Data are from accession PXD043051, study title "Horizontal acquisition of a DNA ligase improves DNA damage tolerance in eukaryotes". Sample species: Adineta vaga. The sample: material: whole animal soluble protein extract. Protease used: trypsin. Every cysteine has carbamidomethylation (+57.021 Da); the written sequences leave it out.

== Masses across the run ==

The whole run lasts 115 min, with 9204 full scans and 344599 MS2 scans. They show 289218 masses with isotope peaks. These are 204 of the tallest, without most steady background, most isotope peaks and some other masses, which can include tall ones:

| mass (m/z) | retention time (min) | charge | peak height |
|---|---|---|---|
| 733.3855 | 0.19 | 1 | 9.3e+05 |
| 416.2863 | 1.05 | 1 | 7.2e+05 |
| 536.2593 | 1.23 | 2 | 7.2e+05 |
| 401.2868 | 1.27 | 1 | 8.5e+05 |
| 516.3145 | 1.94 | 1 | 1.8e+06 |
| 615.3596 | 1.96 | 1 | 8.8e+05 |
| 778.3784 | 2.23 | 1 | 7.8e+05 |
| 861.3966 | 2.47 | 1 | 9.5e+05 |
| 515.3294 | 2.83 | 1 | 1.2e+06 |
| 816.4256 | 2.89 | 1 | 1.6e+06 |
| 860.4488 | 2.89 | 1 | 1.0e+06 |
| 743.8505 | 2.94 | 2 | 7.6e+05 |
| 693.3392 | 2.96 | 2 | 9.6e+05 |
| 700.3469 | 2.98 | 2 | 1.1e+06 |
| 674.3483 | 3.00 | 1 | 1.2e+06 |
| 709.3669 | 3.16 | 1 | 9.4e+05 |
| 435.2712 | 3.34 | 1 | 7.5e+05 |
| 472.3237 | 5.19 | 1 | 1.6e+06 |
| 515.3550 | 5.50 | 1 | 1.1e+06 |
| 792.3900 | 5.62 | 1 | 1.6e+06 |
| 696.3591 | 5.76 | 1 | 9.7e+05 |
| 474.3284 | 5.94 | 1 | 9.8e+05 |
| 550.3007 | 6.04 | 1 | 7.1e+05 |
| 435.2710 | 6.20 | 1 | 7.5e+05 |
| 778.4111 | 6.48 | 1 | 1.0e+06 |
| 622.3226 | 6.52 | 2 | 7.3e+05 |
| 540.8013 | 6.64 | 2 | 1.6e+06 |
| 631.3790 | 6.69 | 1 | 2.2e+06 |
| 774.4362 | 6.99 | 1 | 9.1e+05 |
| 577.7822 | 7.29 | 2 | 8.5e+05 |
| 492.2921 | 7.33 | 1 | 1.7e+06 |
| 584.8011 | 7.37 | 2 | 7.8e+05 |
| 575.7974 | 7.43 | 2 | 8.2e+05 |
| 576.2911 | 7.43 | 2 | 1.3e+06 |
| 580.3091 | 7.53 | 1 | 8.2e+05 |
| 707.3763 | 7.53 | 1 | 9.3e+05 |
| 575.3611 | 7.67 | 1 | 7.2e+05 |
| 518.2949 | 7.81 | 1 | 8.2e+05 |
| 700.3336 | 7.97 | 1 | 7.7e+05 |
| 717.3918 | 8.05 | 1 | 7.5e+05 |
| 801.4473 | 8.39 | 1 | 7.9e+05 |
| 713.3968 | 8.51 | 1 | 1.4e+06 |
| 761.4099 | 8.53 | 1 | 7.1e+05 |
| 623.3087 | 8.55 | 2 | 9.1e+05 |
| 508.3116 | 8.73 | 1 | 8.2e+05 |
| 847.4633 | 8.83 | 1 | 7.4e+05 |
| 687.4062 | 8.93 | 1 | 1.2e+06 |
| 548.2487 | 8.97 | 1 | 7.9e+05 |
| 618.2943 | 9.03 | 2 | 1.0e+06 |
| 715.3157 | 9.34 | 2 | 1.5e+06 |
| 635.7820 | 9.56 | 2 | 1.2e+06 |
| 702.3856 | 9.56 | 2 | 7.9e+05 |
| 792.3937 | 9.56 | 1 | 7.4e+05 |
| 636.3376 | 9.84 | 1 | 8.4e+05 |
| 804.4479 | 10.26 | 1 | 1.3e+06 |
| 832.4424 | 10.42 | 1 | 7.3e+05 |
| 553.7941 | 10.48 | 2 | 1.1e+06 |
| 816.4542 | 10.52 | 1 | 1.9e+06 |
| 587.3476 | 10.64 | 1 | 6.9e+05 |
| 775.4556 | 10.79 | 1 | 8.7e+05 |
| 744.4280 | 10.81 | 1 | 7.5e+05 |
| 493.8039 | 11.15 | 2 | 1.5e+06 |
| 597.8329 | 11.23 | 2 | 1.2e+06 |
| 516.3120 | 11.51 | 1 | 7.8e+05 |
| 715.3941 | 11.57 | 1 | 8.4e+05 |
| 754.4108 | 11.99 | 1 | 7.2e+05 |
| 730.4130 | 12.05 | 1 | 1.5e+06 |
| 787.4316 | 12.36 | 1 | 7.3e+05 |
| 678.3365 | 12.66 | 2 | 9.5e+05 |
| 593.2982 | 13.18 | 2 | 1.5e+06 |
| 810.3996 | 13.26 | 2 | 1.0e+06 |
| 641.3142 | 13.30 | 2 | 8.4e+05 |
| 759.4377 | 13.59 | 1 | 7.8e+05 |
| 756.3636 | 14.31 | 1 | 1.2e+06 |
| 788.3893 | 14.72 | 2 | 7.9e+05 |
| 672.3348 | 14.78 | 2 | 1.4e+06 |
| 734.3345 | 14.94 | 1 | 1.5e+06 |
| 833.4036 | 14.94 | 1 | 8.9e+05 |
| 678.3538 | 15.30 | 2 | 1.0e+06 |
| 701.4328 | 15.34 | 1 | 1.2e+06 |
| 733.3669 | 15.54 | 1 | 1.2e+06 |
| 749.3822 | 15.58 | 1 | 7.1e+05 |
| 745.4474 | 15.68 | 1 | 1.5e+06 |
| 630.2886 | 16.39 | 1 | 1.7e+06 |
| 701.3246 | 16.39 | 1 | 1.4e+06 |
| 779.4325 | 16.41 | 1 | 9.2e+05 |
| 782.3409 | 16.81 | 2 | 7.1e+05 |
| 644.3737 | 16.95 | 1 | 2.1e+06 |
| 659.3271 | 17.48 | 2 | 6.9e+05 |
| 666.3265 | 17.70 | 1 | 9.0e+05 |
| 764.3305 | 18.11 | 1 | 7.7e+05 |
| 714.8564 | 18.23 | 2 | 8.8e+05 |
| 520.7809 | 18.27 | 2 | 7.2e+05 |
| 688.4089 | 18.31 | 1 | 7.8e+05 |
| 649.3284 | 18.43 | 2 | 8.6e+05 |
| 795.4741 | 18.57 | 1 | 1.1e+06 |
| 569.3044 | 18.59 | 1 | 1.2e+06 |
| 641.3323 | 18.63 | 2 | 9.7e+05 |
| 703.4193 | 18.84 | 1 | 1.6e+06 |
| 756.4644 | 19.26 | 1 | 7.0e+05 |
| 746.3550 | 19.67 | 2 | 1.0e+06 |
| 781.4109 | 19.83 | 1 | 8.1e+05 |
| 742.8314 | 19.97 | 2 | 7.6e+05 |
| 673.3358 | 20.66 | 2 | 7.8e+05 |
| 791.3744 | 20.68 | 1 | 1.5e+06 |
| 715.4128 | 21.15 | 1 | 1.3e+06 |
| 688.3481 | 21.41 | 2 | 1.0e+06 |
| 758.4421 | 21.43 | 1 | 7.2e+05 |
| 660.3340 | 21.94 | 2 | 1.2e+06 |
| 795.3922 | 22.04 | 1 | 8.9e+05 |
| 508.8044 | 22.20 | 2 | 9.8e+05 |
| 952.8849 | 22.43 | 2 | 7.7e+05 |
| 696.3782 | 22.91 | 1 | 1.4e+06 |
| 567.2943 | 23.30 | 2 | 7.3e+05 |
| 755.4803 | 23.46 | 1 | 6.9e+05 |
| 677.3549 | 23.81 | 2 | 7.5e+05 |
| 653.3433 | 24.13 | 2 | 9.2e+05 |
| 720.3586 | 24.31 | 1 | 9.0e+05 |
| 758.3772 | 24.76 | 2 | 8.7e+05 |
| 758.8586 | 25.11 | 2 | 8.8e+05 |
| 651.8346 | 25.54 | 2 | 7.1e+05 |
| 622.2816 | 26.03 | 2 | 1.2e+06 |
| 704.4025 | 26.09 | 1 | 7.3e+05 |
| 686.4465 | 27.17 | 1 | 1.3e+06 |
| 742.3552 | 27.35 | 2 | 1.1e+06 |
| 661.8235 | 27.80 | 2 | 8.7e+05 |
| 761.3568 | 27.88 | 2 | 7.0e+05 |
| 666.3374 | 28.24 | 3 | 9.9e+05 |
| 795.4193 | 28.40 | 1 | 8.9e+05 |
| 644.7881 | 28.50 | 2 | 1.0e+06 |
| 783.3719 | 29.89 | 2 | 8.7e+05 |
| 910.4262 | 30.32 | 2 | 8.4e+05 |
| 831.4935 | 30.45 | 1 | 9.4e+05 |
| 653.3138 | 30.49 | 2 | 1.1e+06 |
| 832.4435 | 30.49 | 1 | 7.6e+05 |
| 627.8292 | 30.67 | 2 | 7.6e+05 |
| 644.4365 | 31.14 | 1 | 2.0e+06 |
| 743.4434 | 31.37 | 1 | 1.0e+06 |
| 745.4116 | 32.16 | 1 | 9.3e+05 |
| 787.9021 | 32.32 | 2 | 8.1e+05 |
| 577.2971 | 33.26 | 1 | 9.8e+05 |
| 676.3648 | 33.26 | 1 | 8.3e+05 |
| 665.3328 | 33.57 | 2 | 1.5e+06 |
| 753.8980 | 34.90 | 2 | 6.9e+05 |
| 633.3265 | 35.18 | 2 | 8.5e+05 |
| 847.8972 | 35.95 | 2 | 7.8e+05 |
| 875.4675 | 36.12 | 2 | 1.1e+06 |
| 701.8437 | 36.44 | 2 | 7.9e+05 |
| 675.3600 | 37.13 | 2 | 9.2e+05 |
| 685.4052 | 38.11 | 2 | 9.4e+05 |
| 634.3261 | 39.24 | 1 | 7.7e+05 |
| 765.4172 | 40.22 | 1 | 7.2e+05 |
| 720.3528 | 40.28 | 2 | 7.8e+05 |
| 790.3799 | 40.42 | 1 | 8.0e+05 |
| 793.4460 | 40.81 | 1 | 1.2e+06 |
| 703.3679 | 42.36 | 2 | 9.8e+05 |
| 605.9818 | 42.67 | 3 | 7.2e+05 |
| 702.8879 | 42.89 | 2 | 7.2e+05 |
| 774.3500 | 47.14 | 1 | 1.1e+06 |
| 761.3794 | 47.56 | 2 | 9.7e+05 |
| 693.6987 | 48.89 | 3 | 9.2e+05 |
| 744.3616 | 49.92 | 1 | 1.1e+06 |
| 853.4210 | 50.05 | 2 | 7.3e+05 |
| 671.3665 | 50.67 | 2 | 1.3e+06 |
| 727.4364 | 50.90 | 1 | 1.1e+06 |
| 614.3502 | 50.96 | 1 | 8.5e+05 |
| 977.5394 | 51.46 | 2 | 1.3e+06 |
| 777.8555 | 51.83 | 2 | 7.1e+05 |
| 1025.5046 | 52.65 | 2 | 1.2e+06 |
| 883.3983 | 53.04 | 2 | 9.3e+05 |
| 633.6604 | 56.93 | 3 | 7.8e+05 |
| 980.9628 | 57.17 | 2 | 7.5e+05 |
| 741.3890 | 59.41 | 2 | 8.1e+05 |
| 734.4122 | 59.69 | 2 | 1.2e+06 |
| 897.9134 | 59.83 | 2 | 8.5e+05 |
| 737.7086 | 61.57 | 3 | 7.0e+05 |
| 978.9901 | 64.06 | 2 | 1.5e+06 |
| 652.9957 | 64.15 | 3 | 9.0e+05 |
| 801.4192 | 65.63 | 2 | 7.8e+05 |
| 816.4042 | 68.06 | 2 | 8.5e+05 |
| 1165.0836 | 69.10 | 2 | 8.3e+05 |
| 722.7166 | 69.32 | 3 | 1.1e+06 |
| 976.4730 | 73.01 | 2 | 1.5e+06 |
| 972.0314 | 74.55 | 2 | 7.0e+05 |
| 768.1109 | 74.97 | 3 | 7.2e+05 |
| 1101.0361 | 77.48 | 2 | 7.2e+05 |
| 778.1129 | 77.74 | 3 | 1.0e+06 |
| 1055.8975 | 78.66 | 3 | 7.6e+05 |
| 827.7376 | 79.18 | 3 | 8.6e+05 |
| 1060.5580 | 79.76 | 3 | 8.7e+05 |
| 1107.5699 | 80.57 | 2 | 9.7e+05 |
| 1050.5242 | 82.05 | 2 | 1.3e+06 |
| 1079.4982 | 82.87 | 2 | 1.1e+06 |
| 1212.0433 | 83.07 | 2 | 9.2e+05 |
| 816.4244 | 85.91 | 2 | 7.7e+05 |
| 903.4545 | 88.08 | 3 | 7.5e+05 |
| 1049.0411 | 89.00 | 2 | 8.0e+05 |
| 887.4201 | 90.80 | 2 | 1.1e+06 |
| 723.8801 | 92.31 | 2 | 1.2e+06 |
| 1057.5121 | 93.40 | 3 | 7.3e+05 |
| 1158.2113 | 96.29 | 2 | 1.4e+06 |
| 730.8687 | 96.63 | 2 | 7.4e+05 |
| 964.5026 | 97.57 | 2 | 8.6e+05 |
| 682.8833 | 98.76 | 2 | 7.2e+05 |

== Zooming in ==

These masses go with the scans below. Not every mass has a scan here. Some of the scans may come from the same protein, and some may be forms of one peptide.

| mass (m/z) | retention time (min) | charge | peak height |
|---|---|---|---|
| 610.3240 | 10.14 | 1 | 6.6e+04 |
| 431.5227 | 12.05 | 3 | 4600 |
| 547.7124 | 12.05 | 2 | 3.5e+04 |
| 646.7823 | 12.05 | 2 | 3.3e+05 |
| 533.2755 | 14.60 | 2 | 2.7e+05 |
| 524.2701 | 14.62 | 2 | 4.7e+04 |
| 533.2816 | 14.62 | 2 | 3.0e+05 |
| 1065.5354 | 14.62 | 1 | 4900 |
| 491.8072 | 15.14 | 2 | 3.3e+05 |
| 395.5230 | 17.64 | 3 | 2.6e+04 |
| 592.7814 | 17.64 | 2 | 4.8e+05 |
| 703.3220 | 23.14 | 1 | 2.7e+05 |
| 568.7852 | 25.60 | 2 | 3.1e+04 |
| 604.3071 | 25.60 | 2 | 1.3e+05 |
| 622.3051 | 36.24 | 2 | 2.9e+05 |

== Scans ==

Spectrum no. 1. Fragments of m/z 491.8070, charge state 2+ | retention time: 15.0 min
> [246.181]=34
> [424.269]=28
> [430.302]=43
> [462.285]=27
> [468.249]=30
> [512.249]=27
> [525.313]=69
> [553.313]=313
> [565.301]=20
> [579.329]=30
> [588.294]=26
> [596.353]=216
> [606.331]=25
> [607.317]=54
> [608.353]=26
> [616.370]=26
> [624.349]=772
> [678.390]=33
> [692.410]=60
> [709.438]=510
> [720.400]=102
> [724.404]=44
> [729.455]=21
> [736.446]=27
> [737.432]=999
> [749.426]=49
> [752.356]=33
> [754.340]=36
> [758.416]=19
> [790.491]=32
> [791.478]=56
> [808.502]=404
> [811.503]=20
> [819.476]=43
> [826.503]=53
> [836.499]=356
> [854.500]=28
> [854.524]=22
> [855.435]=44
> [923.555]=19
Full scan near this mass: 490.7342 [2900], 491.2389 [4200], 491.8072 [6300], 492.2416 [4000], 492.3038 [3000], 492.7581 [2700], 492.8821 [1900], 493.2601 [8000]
Call: RPIGEALVK
Probability: 99%
Close rivals: nothing close
From: Uncharacterized protein (EDS130_LOCUS1404, A0A813N7G5, Adineta ricciae)
Assignments:
| m/z | ion |
|---|---|
| 246.181 | y2 |
| 430.302 | y4 |
| 616.370 | y6 |
| 729.455 | y7 |
| 826.503 | y8 |
| 424.269 | b4 |
| 553.313 | b5 |
| 624.349 | b6 |
| 737.432 | b7 |
| 836.499 | b8 |
| 808.502 | y8-H2O |
| 606.331 | b6-H2O |
| 607.317 | b6-NH3 |
| 720.400 | b7-NH3 |
| 819.476 | b8-NH3 |
| 525.313 | a5 |
| 596.353 | a6 |
| 709.438 | a7 |
| 468.249 | int(PIGEA) |

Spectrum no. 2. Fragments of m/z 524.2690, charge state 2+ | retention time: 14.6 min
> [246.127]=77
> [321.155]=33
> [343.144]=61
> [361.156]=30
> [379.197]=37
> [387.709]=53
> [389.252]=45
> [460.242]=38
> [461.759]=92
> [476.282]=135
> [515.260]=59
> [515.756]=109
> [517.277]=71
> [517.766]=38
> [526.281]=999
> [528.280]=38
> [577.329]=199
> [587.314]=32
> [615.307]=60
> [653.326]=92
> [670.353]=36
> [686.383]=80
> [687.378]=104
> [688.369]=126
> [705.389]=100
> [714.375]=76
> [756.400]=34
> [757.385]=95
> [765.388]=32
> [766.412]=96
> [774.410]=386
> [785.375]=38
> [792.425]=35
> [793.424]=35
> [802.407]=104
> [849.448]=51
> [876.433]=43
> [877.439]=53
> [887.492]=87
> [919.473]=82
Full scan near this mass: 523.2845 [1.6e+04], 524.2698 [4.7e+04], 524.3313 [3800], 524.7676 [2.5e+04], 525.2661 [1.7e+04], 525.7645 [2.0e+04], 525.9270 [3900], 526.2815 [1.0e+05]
Call: CLS(-h2o)QTSTLR
Probability: 90%
Close rivals: nothing close
From: Uncharacterized protein (EDS130_LOCUS1404, A0A813N7G5, Adineta ricciae)
Assignments:
| m/z | ion |
|---|---|
| 389.252 | y3 |
| 476.282 | y4 |
| 577.329 | y5 |
| 705.389 | y6 |
| 774.410 | y7 |
| 387.709 | y7++ |
| 887.492 | y8 |
| 343.144 | b3 |
| 687.378 | y6-H2O |
| 688.369 | y6-NH3 |
| 756.400 | y7-H2O |
| 757.385 | y7-NH3 |
| 379.197 | y7-NH3++ |
| 246.127 | a2 |
| 515.260 | parent-H2O++ |
| 515.756 | parent-NH3++ |

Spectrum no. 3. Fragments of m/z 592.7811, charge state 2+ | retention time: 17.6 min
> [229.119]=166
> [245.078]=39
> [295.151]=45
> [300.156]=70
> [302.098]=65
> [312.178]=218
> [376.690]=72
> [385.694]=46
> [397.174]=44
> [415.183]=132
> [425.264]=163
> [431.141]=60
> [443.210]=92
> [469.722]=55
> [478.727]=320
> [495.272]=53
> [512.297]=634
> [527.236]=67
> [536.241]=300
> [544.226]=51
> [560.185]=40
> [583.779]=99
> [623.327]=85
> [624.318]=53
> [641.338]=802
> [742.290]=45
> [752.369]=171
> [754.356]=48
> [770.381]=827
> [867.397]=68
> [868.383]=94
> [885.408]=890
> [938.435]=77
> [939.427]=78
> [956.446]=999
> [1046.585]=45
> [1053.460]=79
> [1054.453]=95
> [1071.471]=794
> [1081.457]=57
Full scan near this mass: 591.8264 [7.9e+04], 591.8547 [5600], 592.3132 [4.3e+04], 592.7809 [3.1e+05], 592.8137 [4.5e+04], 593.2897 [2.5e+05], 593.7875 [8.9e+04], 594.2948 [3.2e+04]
Call: no reliable match

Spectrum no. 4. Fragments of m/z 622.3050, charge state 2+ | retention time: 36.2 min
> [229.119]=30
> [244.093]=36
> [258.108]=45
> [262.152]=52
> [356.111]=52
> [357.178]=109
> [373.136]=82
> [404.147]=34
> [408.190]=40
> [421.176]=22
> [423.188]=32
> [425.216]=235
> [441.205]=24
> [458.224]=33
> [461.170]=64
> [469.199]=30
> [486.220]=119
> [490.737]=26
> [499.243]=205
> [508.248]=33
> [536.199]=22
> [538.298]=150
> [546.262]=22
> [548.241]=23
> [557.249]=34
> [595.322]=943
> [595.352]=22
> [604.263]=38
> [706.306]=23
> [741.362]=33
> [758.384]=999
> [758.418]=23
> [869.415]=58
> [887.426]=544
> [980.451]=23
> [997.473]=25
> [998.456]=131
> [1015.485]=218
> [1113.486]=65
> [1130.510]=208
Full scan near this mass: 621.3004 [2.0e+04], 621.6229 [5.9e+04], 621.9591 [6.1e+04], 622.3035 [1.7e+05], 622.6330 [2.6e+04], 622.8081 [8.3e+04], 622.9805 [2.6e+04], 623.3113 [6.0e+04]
Call: LDQEYGLYSR
Probability: 99%
Close rivals: nothing close
From: Uncharacterized protein (EDS130_LOCUS1404, A0A813N7G5, Adineta ricciae)
Assignments:
| m/z | ion |
|---|---|
| 262.152 | y2 |
| 425.216 | y3 |
| 538.298 | y4 |
| 595.322 | y5 |
| 758.384 | y6 |
| 887.426 | y7 |
| 1015.485 | y8 |
| 508.248 | y8++ |
| 1130.510 | y9 |
| 229.119 | b2 |
| 357.178 | b3 |
| 486.220 | b4 |
| 706.306 | b6 |
| 408.190 | y3-NH3 |
| 741.362 | y6-NH3 |
| 869.415 | y7-H2O |
| 997.473 | y8-H2O |
| 998.456 | y8-NH3 |
| 499.243 | y8-H2O++ |
| 1113.486 | y9-NH3 |
| 557.249 | y9-NH3++ |
| 469.199 | b4-NH3 |
| 458.224 | a4 |
| 244.093 | int(DQ) |
| 258.108 | int(QE) |
| 373.136 | int(DQE) |
| 421.176 | int(QEY) |
| 536.199 | int(DQEY) |

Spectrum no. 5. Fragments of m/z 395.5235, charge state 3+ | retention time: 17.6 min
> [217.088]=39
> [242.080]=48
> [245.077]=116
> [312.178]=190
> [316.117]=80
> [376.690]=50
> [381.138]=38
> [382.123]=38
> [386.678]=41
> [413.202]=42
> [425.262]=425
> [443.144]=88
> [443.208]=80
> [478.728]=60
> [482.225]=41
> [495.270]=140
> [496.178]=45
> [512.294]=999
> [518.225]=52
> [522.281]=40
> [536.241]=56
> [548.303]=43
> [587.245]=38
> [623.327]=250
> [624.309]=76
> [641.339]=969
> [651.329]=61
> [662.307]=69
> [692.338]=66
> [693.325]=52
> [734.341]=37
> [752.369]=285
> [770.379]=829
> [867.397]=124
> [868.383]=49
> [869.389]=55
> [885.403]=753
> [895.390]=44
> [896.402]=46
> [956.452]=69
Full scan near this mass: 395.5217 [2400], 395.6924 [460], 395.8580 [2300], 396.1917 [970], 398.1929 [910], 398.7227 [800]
Call: not identified

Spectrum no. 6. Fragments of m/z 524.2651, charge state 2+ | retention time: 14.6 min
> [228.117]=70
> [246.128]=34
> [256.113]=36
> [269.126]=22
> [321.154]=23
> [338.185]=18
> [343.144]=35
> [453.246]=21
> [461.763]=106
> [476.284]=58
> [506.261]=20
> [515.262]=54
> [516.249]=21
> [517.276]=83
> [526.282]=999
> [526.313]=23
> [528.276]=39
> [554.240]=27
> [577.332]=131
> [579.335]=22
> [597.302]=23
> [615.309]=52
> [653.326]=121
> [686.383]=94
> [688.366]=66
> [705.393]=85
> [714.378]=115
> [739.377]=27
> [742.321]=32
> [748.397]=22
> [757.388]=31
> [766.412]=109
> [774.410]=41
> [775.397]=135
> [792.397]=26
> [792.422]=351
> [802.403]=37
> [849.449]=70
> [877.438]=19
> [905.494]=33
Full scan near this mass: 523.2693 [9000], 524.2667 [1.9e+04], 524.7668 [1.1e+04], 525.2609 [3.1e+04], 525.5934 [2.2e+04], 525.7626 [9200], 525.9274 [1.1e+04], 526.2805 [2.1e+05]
The same neutral mass and time as scan 2, whose b3, y4, y5, y6 and y7 recur. So this is probably the same peptide, though this scan can't settle it alone.
Call: no reliable match

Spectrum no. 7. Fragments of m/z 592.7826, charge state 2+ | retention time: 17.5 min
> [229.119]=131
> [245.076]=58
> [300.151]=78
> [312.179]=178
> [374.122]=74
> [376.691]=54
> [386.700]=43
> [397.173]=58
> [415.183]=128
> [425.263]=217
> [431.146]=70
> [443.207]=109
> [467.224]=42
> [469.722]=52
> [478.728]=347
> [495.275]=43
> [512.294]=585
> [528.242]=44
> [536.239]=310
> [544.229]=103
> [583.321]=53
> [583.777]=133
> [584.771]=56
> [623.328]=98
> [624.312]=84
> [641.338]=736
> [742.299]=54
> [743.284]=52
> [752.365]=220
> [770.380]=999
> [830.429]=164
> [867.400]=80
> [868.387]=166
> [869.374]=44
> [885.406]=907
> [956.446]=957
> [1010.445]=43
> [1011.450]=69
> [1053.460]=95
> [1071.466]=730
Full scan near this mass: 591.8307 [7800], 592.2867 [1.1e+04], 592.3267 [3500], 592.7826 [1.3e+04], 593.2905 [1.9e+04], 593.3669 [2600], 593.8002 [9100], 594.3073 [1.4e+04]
Call: no reliable match

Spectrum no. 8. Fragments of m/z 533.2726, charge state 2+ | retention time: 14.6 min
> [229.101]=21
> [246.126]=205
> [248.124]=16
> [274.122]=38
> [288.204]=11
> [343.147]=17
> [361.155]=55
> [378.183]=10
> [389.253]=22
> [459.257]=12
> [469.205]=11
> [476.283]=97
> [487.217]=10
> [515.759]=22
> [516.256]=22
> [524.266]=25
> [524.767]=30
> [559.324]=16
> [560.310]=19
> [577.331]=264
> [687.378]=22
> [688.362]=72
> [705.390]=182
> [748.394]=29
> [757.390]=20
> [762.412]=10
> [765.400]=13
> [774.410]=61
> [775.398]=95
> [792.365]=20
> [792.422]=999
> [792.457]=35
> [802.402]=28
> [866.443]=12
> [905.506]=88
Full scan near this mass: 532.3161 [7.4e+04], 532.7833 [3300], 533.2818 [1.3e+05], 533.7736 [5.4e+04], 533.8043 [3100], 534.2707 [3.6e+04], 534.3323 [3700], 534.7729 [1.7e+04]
Against scan 2, this peptide measures about 18.01 Da heavier. Recurring here: scan 2's y3, y4, y5 and y6. Moved by the same mass: that scan's b3 to 361.155, y7 to 792.422, y8 to 905.506.
Call: CLSQTSTLR
Probability: 99%
Close rivals: nothing close
From: Uncharacterized protein (EDS130_LOCUS1404, A0A813N7G5, Adineta ricciae)
Assignments:
| m/z | ion |
|---|---|
| 288.204 | y2 |
| 389.253 | y3 |
| 476.283 | y4 |
| 577.331 | y5 |
| 705.390 | y6 |
| 792.422 | y7 |
| 905.506 | y8 |
| 274.122 | b2 |
| 361.155 | b3 |
| 459.257 | y4-NH3 |
| 559.324 | y5-H2O |
| 560.310 | y5-NH3 |
| 687.378 | y6-H2O |
| 688.362 | y6-NH3 |
| 774.410 | y7-H2O |
| 775.398 | y7-NH3 |
| 343.147 | b3-H2O |
| 246.126 | a2 |
| 524.266 | parent-H2O++ |
| 524.767 | parent-H2O++ isotope |

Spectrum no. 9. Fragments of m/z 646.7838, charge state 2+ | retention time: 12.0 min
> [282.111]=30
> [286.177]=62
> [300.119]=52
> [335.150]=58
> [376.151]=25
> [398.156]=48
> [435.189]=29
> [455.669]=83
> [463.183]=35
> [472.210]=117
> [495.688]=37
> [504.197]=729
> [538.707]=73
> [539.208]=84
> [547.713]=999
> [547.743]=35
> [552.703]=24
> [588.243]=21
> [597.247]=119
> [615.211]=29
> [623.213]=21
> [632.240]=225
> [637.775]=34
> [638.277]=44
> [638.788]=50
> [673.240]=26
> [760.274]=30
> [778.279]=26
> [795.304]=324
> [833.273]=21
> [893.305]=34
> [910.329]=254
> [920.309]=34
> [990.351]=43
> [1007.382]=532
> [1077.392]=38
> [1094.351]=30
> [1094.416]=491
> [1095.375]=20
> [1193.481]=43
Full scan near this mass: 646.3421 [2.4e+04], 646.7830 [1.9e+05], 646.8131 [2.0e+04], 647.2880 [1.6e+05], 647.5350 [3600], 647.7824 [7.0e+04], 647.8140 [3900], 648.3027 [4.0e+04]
Call: VVSPDYCHCR
Probability: 99%
Close rivals: nothing close
From: Uncharacterized protein (EDS130_LOCUS1404, A0A813N7G5, Adineta ricciae)
Assignments:
| m/z | ion |
|---|---|
| 335.150 | y2 |
| 472.210 | y3 |
| 632.240 | y4 |
| 795.304 | y5 |
| 398.156 | y5++ |
| 910.329 | y6 |
| 455.669 | y6++ |
| 1007.382 | y7 |
| 504.197 | y7++ |
| 1094.416 | y8 |
| 547.713 | y8++ |
| 1193.481 | y9 |
| 597.247 | y9++ |
| 286.177 | b3 |
| 615.211 | y4-NH3 |
| 778.279 | y5-NH3 |
| 893.305 | y6-NH3 |
| 990.351 | y7-NH3 |
| 1077.392 | y8-NH3 |
| 538.707 | y8-H2O++ |
| 588.243 | y9-H2O++ |
| 637.775 | parent-H2O++ |
| 282.111 | int(SPD-H2O) |
| 300.119 | int(SPD) |
| 376.151 | int(PDY) |
| 463.183 | int(SPDY) |
| 673.240 | int(PDYCH) |
| 833.273 | int(PDYCHC) |
| 539.208 | y8-H2O++ isotope |
| 638.277 | parent-H2O++ isotope |

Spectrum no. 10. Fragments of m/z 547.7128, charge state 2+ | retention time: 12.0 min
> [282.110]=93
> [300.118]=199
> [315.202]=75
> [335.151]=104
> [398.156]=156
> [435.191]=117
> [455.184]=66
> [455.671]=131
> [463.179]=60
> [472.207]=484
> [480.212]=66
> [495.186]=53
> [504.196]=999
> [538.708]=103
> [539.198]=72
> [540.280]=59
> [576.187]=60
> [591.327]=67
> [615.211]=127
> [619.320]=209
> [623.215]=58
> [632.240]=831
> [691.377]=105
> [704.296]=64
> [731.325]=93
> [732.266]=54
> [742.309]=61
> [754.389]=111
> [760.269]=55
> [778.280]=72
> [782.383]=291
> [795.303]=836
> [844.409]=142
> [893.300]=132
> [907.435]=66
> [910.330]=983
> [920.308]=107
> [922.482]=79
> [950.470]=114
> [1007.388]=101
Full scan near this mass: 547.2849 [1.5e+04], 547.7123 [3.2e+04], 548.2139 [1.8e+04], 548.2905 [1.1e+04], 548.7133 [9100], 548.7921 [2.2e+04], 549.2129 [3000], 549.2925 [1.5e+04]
Relative to scan 9, the neutral mass is about 198.14 Da lighter. The two peak together, so the shorter may have broken off the longer in the ion source. The peaks in common include that scan's y3, y4, y5, y5++, y6, y6++, y7 and y7++.
Call: SPDYCHCR
Probability: 99%
Close rivals: nothing close
From: Uncharacterized protein (EDS130_LOCUS1404, A0A813N7G5, Adineta ricciae)
Assignments:
| m/z | ion |
|---|---|
| 335.151 | y2 |
| 472.207 | y3 |
| 632.240 | y4 |
| 795.303 | y5 |
| 398.156 | y5++ |
| 910.330 | y6 |
| 455.671 | y6++ |
| 1007.388 | y7 |
| 504.196 | y7++ |
| 300.118 | b3 |
| 463.179 | b4 |
| 623.215 | b5 |
| 760.269 | b6 |
| 920.308 | b7 |
| 455.184 | y3-NH3 |
| 615.211 | y4-NH3 |
| 778.280 | y5-NH3 |
| 893.300 | y6-NH3 |
| 495.186 | y7-H2O++ |
| 282.110 | b3-H2O |
| 435.191 | a4 |
| 538.708 | parent-H2O++ |
| 539.198 | parent-NH3++ |
| 576.187 | int(DYCH) |

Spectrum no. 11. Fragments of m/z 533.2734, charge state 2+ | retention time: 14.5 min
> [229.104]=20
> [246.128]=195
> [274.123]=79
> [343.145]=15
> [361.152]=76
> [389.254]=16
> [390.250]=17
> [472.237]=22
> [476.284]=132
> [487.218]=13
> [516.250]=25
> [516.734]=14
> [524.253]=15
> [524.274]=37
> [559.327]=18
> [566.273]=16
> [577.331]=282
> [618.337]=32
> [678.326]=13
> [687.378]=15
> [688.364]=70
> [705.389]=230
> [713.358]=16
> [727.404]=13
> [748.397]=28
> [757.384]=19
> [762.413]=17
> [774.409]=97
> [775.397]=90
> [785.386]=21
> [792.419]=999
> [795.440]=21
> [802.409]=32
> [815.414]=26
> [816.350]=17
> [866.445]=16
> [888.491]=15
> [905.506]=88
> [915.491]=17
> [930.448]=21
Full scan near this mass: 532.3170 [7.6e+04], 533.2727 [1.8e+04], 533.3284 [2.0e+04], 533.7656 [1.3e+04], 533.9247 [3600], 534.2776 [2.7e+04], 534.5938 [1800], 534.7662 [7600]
Same precursor as scan 8 and at about the same time. Shared peaks include that scan's b2, b3, y3, y4, y5, y6, y7 and y8.
Call: CLSQTSTLR
Probability: 99%
Close rivals: nothing close
From: Uncharacterized protein (EDS130_LOCUS1404, A0A813N7G5, Adineta ricciae)
Assignments:
| m/z | ion |
|---|---|
| 389.254 | y3 |
| 476.284 | y4 |
| 577.331 | y5 |
| 705.389 | y6 |
| 792.419 | y7 |
| 905.506 | y8 |
| 274.123 | b2 |
| 361.152 | b3 |
| 559.327 | y5-H2O |
| 687.378 | y6-H2O |
| 688.364 | y6-NH3 |
| 774.409 | y7-H2O |
| 775.397 | y7-NH3 |
| 888.491 | y8-NH3 |
| 343.145 | b3-H2O |
| 246.128 | a2 |
| 524.274 | parent-H2O++ |

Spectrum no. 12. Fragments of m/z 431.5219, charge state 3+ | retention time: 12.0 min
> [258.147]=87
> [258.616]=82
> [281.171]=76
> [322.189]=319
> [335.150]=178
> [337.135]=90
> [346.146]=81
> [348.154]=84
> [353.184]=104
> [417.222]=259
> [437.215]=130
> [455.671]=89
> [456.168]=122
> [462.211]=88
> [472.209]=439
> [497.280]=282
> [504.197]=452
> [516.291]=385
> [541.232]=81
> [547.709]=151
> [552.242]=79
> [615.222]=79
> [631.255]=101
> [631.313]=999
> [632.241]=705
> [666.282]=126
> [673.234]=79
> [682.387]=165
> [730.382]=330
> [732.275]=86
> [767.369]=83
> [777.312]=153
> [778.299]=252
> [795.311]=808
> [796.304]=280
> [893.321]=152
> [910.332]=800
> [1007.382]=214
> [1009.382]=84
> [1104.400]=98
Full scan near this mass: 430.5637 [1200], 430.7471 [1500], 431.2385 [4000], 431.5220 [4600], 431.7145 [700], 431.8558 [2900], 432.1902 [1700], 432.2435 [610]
The same neutral mass as scan 9, at another charge and at about the same time. Recurring here: that scan's y3, y4, y5, y6, y6++, y7, y7++ and y8++.
Call: VVSPDYCHCR
Probability: 99%
Close rivals: nothing close
From: Uncharacterized protein (EDS130_LOCUS1404, A0A813N7G5, Adineta ricciae)
Assignments:
| m/z | ion |
|---|---|
| 335.150 | y2 |
| 472.209 | y3 |
| 632.241 | y4 |
| 795.311 | y5 |
| 910.332 | y6 |
| 455.671 | y6++ |
| 1007.382 | y7 |
| 504.197 | y7++ |
| 547.709 | y8++ |
| 615.222 | y4-NH3 |
| 893.321 | y6-NH3 |

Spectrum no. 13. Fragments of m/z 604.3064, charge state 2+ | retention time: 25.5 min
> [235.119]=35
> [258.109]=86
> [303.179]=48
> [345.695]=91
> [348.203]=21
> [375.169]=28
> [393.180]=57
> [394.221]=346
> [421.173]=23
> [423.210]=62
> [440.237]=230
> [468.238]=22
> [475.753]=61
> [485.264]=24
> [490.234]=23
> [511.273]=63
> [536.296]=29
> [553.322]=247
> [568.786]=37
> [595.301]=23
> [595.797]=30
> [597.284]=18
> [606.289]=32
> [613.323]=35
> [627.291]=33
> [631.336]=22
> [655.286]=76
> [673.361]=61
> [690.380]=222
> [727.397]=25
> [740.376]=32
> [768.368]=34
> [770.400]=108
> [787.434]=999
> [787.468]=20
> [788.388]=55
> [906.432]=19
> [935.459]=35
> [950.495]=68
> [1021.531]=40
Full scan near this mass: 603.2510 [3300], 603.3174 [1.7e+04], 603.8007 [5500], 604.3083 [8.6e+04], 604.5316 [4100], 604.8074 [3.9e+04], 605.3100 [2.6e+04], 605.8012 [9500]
Call: ADAYPHIHQR
Probability: 99%
Close rivals: nothing close
From: Uncharacterized protein (EDS130_LOCUS1404, A0A813N7G5, Adineta ricciae)
Assignments:
| m/z | ion |
|---|---|
| 303.179 | y2 |
| 440.237 | y3 |
| 553.322 | y4 |
| 690.380 | y5 |
| 345.695 | y5++ |
| 787.434 | y6 |
| 394.221 | y6++ |
| 950.495 | y7 |
| 475.753 | y7++ |
| 1021.531 | y8 |
| 511.273 | y8++ |
| 568.786 | y9++ |
| 258.109 | b3 |
| 421.173 | b4 |
| 655.286 | b6 |
| 768.368 | b7 |
| 423.210 | y3-NH3 |
| 536.296 | y4-NH3 |
| 673.361 | y5-NH3 |
| 393.180 | a4 |
| 627.291 | a6 |
| 740.376 | a7 |
| 595.301 | parent-H2O++ |
| 235.119 | int(PH) |
| 348.203 | int(PHI) |
| 485.264 | int(PHIH) |
| 613.323 | int(PHIHQ) |
| 595.797 | parent-H2O++ isotope |

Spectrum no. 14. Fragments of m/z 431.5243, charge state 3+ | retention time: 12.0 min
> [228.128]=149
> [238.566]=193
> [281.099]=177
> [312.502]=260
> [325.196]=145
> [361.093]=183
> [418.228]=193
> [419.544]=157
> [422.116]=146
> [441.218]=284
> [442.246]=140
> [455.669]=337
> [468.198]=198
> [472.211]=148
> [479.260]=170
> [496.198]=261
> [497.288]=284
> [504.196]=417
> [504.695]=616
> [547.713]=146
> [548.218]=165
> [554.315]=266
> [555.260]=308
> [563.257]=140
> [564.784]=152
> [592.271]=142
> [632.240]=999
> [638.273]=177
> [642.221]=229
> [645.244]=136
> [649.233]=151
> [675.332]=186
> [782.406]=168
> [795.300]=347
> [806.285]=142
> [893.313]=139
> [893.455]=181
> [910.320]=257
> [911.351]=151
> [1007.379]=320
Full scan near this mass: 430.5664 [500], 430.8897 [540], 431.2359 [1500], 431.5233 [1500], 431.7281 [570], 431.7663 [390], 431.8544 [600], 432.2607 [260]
The same neutral mass as scan 9, at another charge and at about the same time. Shared peaks include that scan's y3, y4, y5, y6, y6++, y7, y7++ and y8++.
Call: VVSPDYCHCR
Probability: 99%
Close rivals: nothing close
From: Uncharacterized protein (EDS130_LOCUS1404, A0A813N7G5, Adineta ricciae)
Assignments:
| m/z | ion |
|---|---|
| 472.211 | y3 |
| 632.240 | y4 |
| 795.300 | y5 |
| 910.320 | y6 |
| 455.669 | y6++ |
| 1007.379 | y7 |
| 504.196 | y7++ |
| 547.713 | y8++ |
| 893.313 | y6-NH3 |
| 548.218 | y8++ isotope |

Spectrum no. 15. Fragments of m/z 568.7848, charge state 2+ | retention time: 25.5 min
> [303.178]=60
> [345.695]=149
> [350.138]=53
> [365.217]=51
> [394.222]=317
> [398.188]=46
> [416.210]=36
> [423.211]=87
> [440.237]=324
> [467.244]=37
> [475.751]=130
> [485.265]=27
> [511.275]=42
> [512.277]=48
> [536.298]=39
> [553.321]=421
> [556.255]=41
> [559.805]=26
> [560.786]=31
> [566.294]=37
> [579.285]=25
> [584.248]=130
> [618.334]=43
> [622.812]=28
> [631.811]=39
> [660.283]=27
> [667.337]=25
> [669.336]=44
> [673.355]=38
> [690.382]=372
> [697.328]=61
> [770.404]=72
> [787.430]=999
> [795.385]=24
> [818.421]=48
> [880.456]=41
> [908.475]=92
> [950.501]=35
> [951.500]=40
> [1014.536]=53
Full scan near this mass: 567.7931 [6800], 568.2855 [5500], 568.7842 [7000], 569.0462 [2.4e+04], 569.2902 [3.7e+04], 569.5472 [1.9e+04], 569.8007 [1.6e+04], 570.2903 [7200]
Compared with scan 13, the neutral mass is about 71.04 Da lighter. The two peak together, so the shorter may have broken off the longer in the ion source. Shared peaks include that scan's y4, y5, y5++, y6, y6++, y7, y7++ and y8++. Moved by the same mass: scan 13's b4 to 350.138 (b3 here), b6 to 584.248 (b5 here), b7 to 697.328 (b6 here).
Call: DAYPHIHQR
Probability: 99%
Close rivals: nothing close
From: Uncharacterized protein (EDS130_LOCUS1404, A0A813N7G5, Adineta ricciae)
Assignments:
| m/z | ion |
|---|---|
| 303.178 | y2 |
| 440.237 | y3 |
| 553.321 | y4 |
| 690.382 | y5 |
| 345.695 | y5++ |
| 787.430 | y6 |
| 394.222 | y6++ |
| 950.501 | y7 |
| 475.751 | y7++ |
| 511.275 | y8++ |
| 350.138 | b3 |
| 584.248 | b5 |
| 697.328 | b6 |
| 423.211 | y3-NH3 |
| 536.298 | y4-NH3 |
| 673.355 | y5-NH3 |
| 770.404 | y6-NH3 |
| 467.244 | y7-NH3++ |
| 556.255 | a5 |
| 669.336 | a6 |
| 485.265 | int(PHIH) |
| 951.500 | y7 isotope |

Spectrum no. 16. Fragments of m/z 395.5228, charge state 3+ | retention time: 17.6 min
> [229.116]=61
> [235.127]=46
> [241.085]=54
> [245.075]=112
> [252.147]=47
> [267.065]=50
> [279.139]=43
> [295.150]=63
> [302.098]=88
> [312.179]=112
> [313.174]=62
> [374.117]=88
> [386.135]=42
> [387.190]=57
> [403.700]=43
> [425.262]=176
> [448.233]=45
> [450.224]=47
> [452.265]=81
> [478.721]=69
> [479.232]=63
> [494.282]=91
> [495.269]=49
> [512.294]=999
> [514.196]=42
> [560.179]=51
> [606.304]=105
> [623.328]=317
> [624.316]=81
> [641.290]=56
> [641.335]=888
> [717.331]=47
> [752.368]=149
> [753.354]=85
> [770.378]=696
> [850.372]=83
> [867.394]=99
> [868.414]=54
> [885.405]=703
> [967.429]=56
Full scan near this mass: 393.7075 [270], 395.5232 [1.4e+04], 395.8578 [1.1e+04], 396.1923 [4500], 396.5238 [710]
Call: no reliable match

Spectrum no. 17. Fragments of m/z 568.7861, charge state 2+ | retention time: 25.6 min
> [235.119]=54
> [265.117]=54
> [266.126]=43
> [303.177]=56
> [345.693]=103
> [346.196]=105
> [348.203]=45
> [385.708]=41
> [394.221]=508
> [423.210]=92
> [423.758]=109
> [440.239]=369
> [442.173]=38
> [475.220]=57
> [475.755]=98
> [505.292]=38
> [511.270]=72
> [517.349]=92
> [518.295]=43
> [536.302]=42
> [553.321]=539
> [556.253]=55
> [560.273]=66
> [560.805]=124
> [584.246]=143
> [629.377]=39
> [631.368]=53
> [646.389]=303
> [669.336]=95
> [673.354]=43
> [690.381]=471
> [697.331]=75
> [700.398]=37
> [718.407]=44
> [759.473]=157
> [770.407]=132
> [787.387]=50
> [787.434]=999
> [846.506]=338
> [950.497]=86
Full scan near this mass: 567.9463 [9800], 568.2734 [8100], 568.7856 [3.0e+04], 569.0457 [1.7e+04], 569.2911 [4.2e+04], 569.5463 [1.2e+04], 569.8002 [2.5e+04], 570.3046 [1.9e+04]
The same precursor as scan 15 and at about the same time. Recurring here: that scan's y4, y5, y5++, y6, y6++, y7, y7++ and y8++.
Call: DAYPHIHQR
Probability: 99%
Close rivals: nothing close
From: Uncharacterized protein (EDS130_LOCUS1404, A0A813N7G5, Adineta ricciae)
Assignments:
| m/z | ion |
|---|---|
| 303.177 | y2 |
| 440.239 | y3 |
| 553.321 | y4 |
| 690.381 | y5 |
| 345.693 | y5++ |
| 787.434 | y6 |
| 394.221 | y6++ |
| 950.497 | y7 |
| 475.755 | y7++ |
| 511.270 | y8++ |
| 584.246 | b5 |
| 697.331 | b6 |
| 423.210 | y3-NH3 |
| 673.354 | y5-NH3 |
| 770.407 | y6-NH3 |
| 385.708 | y6-NH3++ |
| 556.253 | a5 |
| 669.336 | a6 |
| 560.273 | parent-NH3++ |
| 235.119 | int(PH) |
| 266.126 | int(HQ) |
| 348.203 | int(PHI) |

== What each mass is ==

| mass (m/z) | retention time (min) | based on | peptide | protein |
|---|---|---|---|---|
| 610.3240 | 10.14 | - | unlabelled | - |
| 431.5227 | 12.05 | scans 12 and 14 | VVSPDYCHCR | Uncharacterized protein (A0A813N7G5) |
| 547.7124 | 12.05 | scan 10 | SPDYCHCR | Uncharacterized protein (A0A813N7G5) |
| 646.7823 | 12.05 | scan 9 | VVSPDYCHCR | Uncharacterized protein (A0A813N7G5) |
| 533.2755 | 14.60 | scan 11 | CLSQTSTLR | Uncharacterized protein (A0A813N7G5) |
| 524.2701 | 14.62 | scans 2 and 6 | CLS(-h2o)QTSTLR | Uncharacterized protein (A0A813N7G5) |
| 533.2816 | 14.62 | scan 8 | CLSQTSTLR | Uncharacterized protein (A0A813N7G5) |
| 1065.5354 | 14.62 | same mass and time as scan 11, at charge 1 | CLSQTSTLR | Uncharacterized protein (A0A813N7G5) |
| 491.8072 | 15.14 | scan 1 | RPIGEALVK | Uncharacterized protein (A0A813N7G5) |
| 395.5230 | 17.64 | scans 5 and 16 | unlabelled | - |
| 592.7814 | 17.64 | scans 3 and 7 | unlabelled | - |
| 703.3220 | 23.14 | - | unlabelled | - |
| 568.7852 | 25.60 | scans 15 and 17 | DAYPHIHQR | Uncharacterized protein (A0A813N7G5) |
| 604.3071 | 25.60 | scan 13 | ADAYPHIHQR | Uncharacterized protein (A0A813N7G5) |
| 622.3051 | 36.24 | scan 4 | LDQEYGLYSR | Uncharacterized protein (A0A813N7G5) |

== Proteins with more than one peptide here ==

- Scans 1, 2, 4, 8, 9, 10, 11, 12, 13, 14, 15 and 17: 7 peptides of Uncharacterized protein (EDS130_LOCUS1404, A0A813N7G5, Adineta ricciae). These scans cover residues 85-94, 127-135, 145-154, 225-234 and 426-434 of its 475 residues.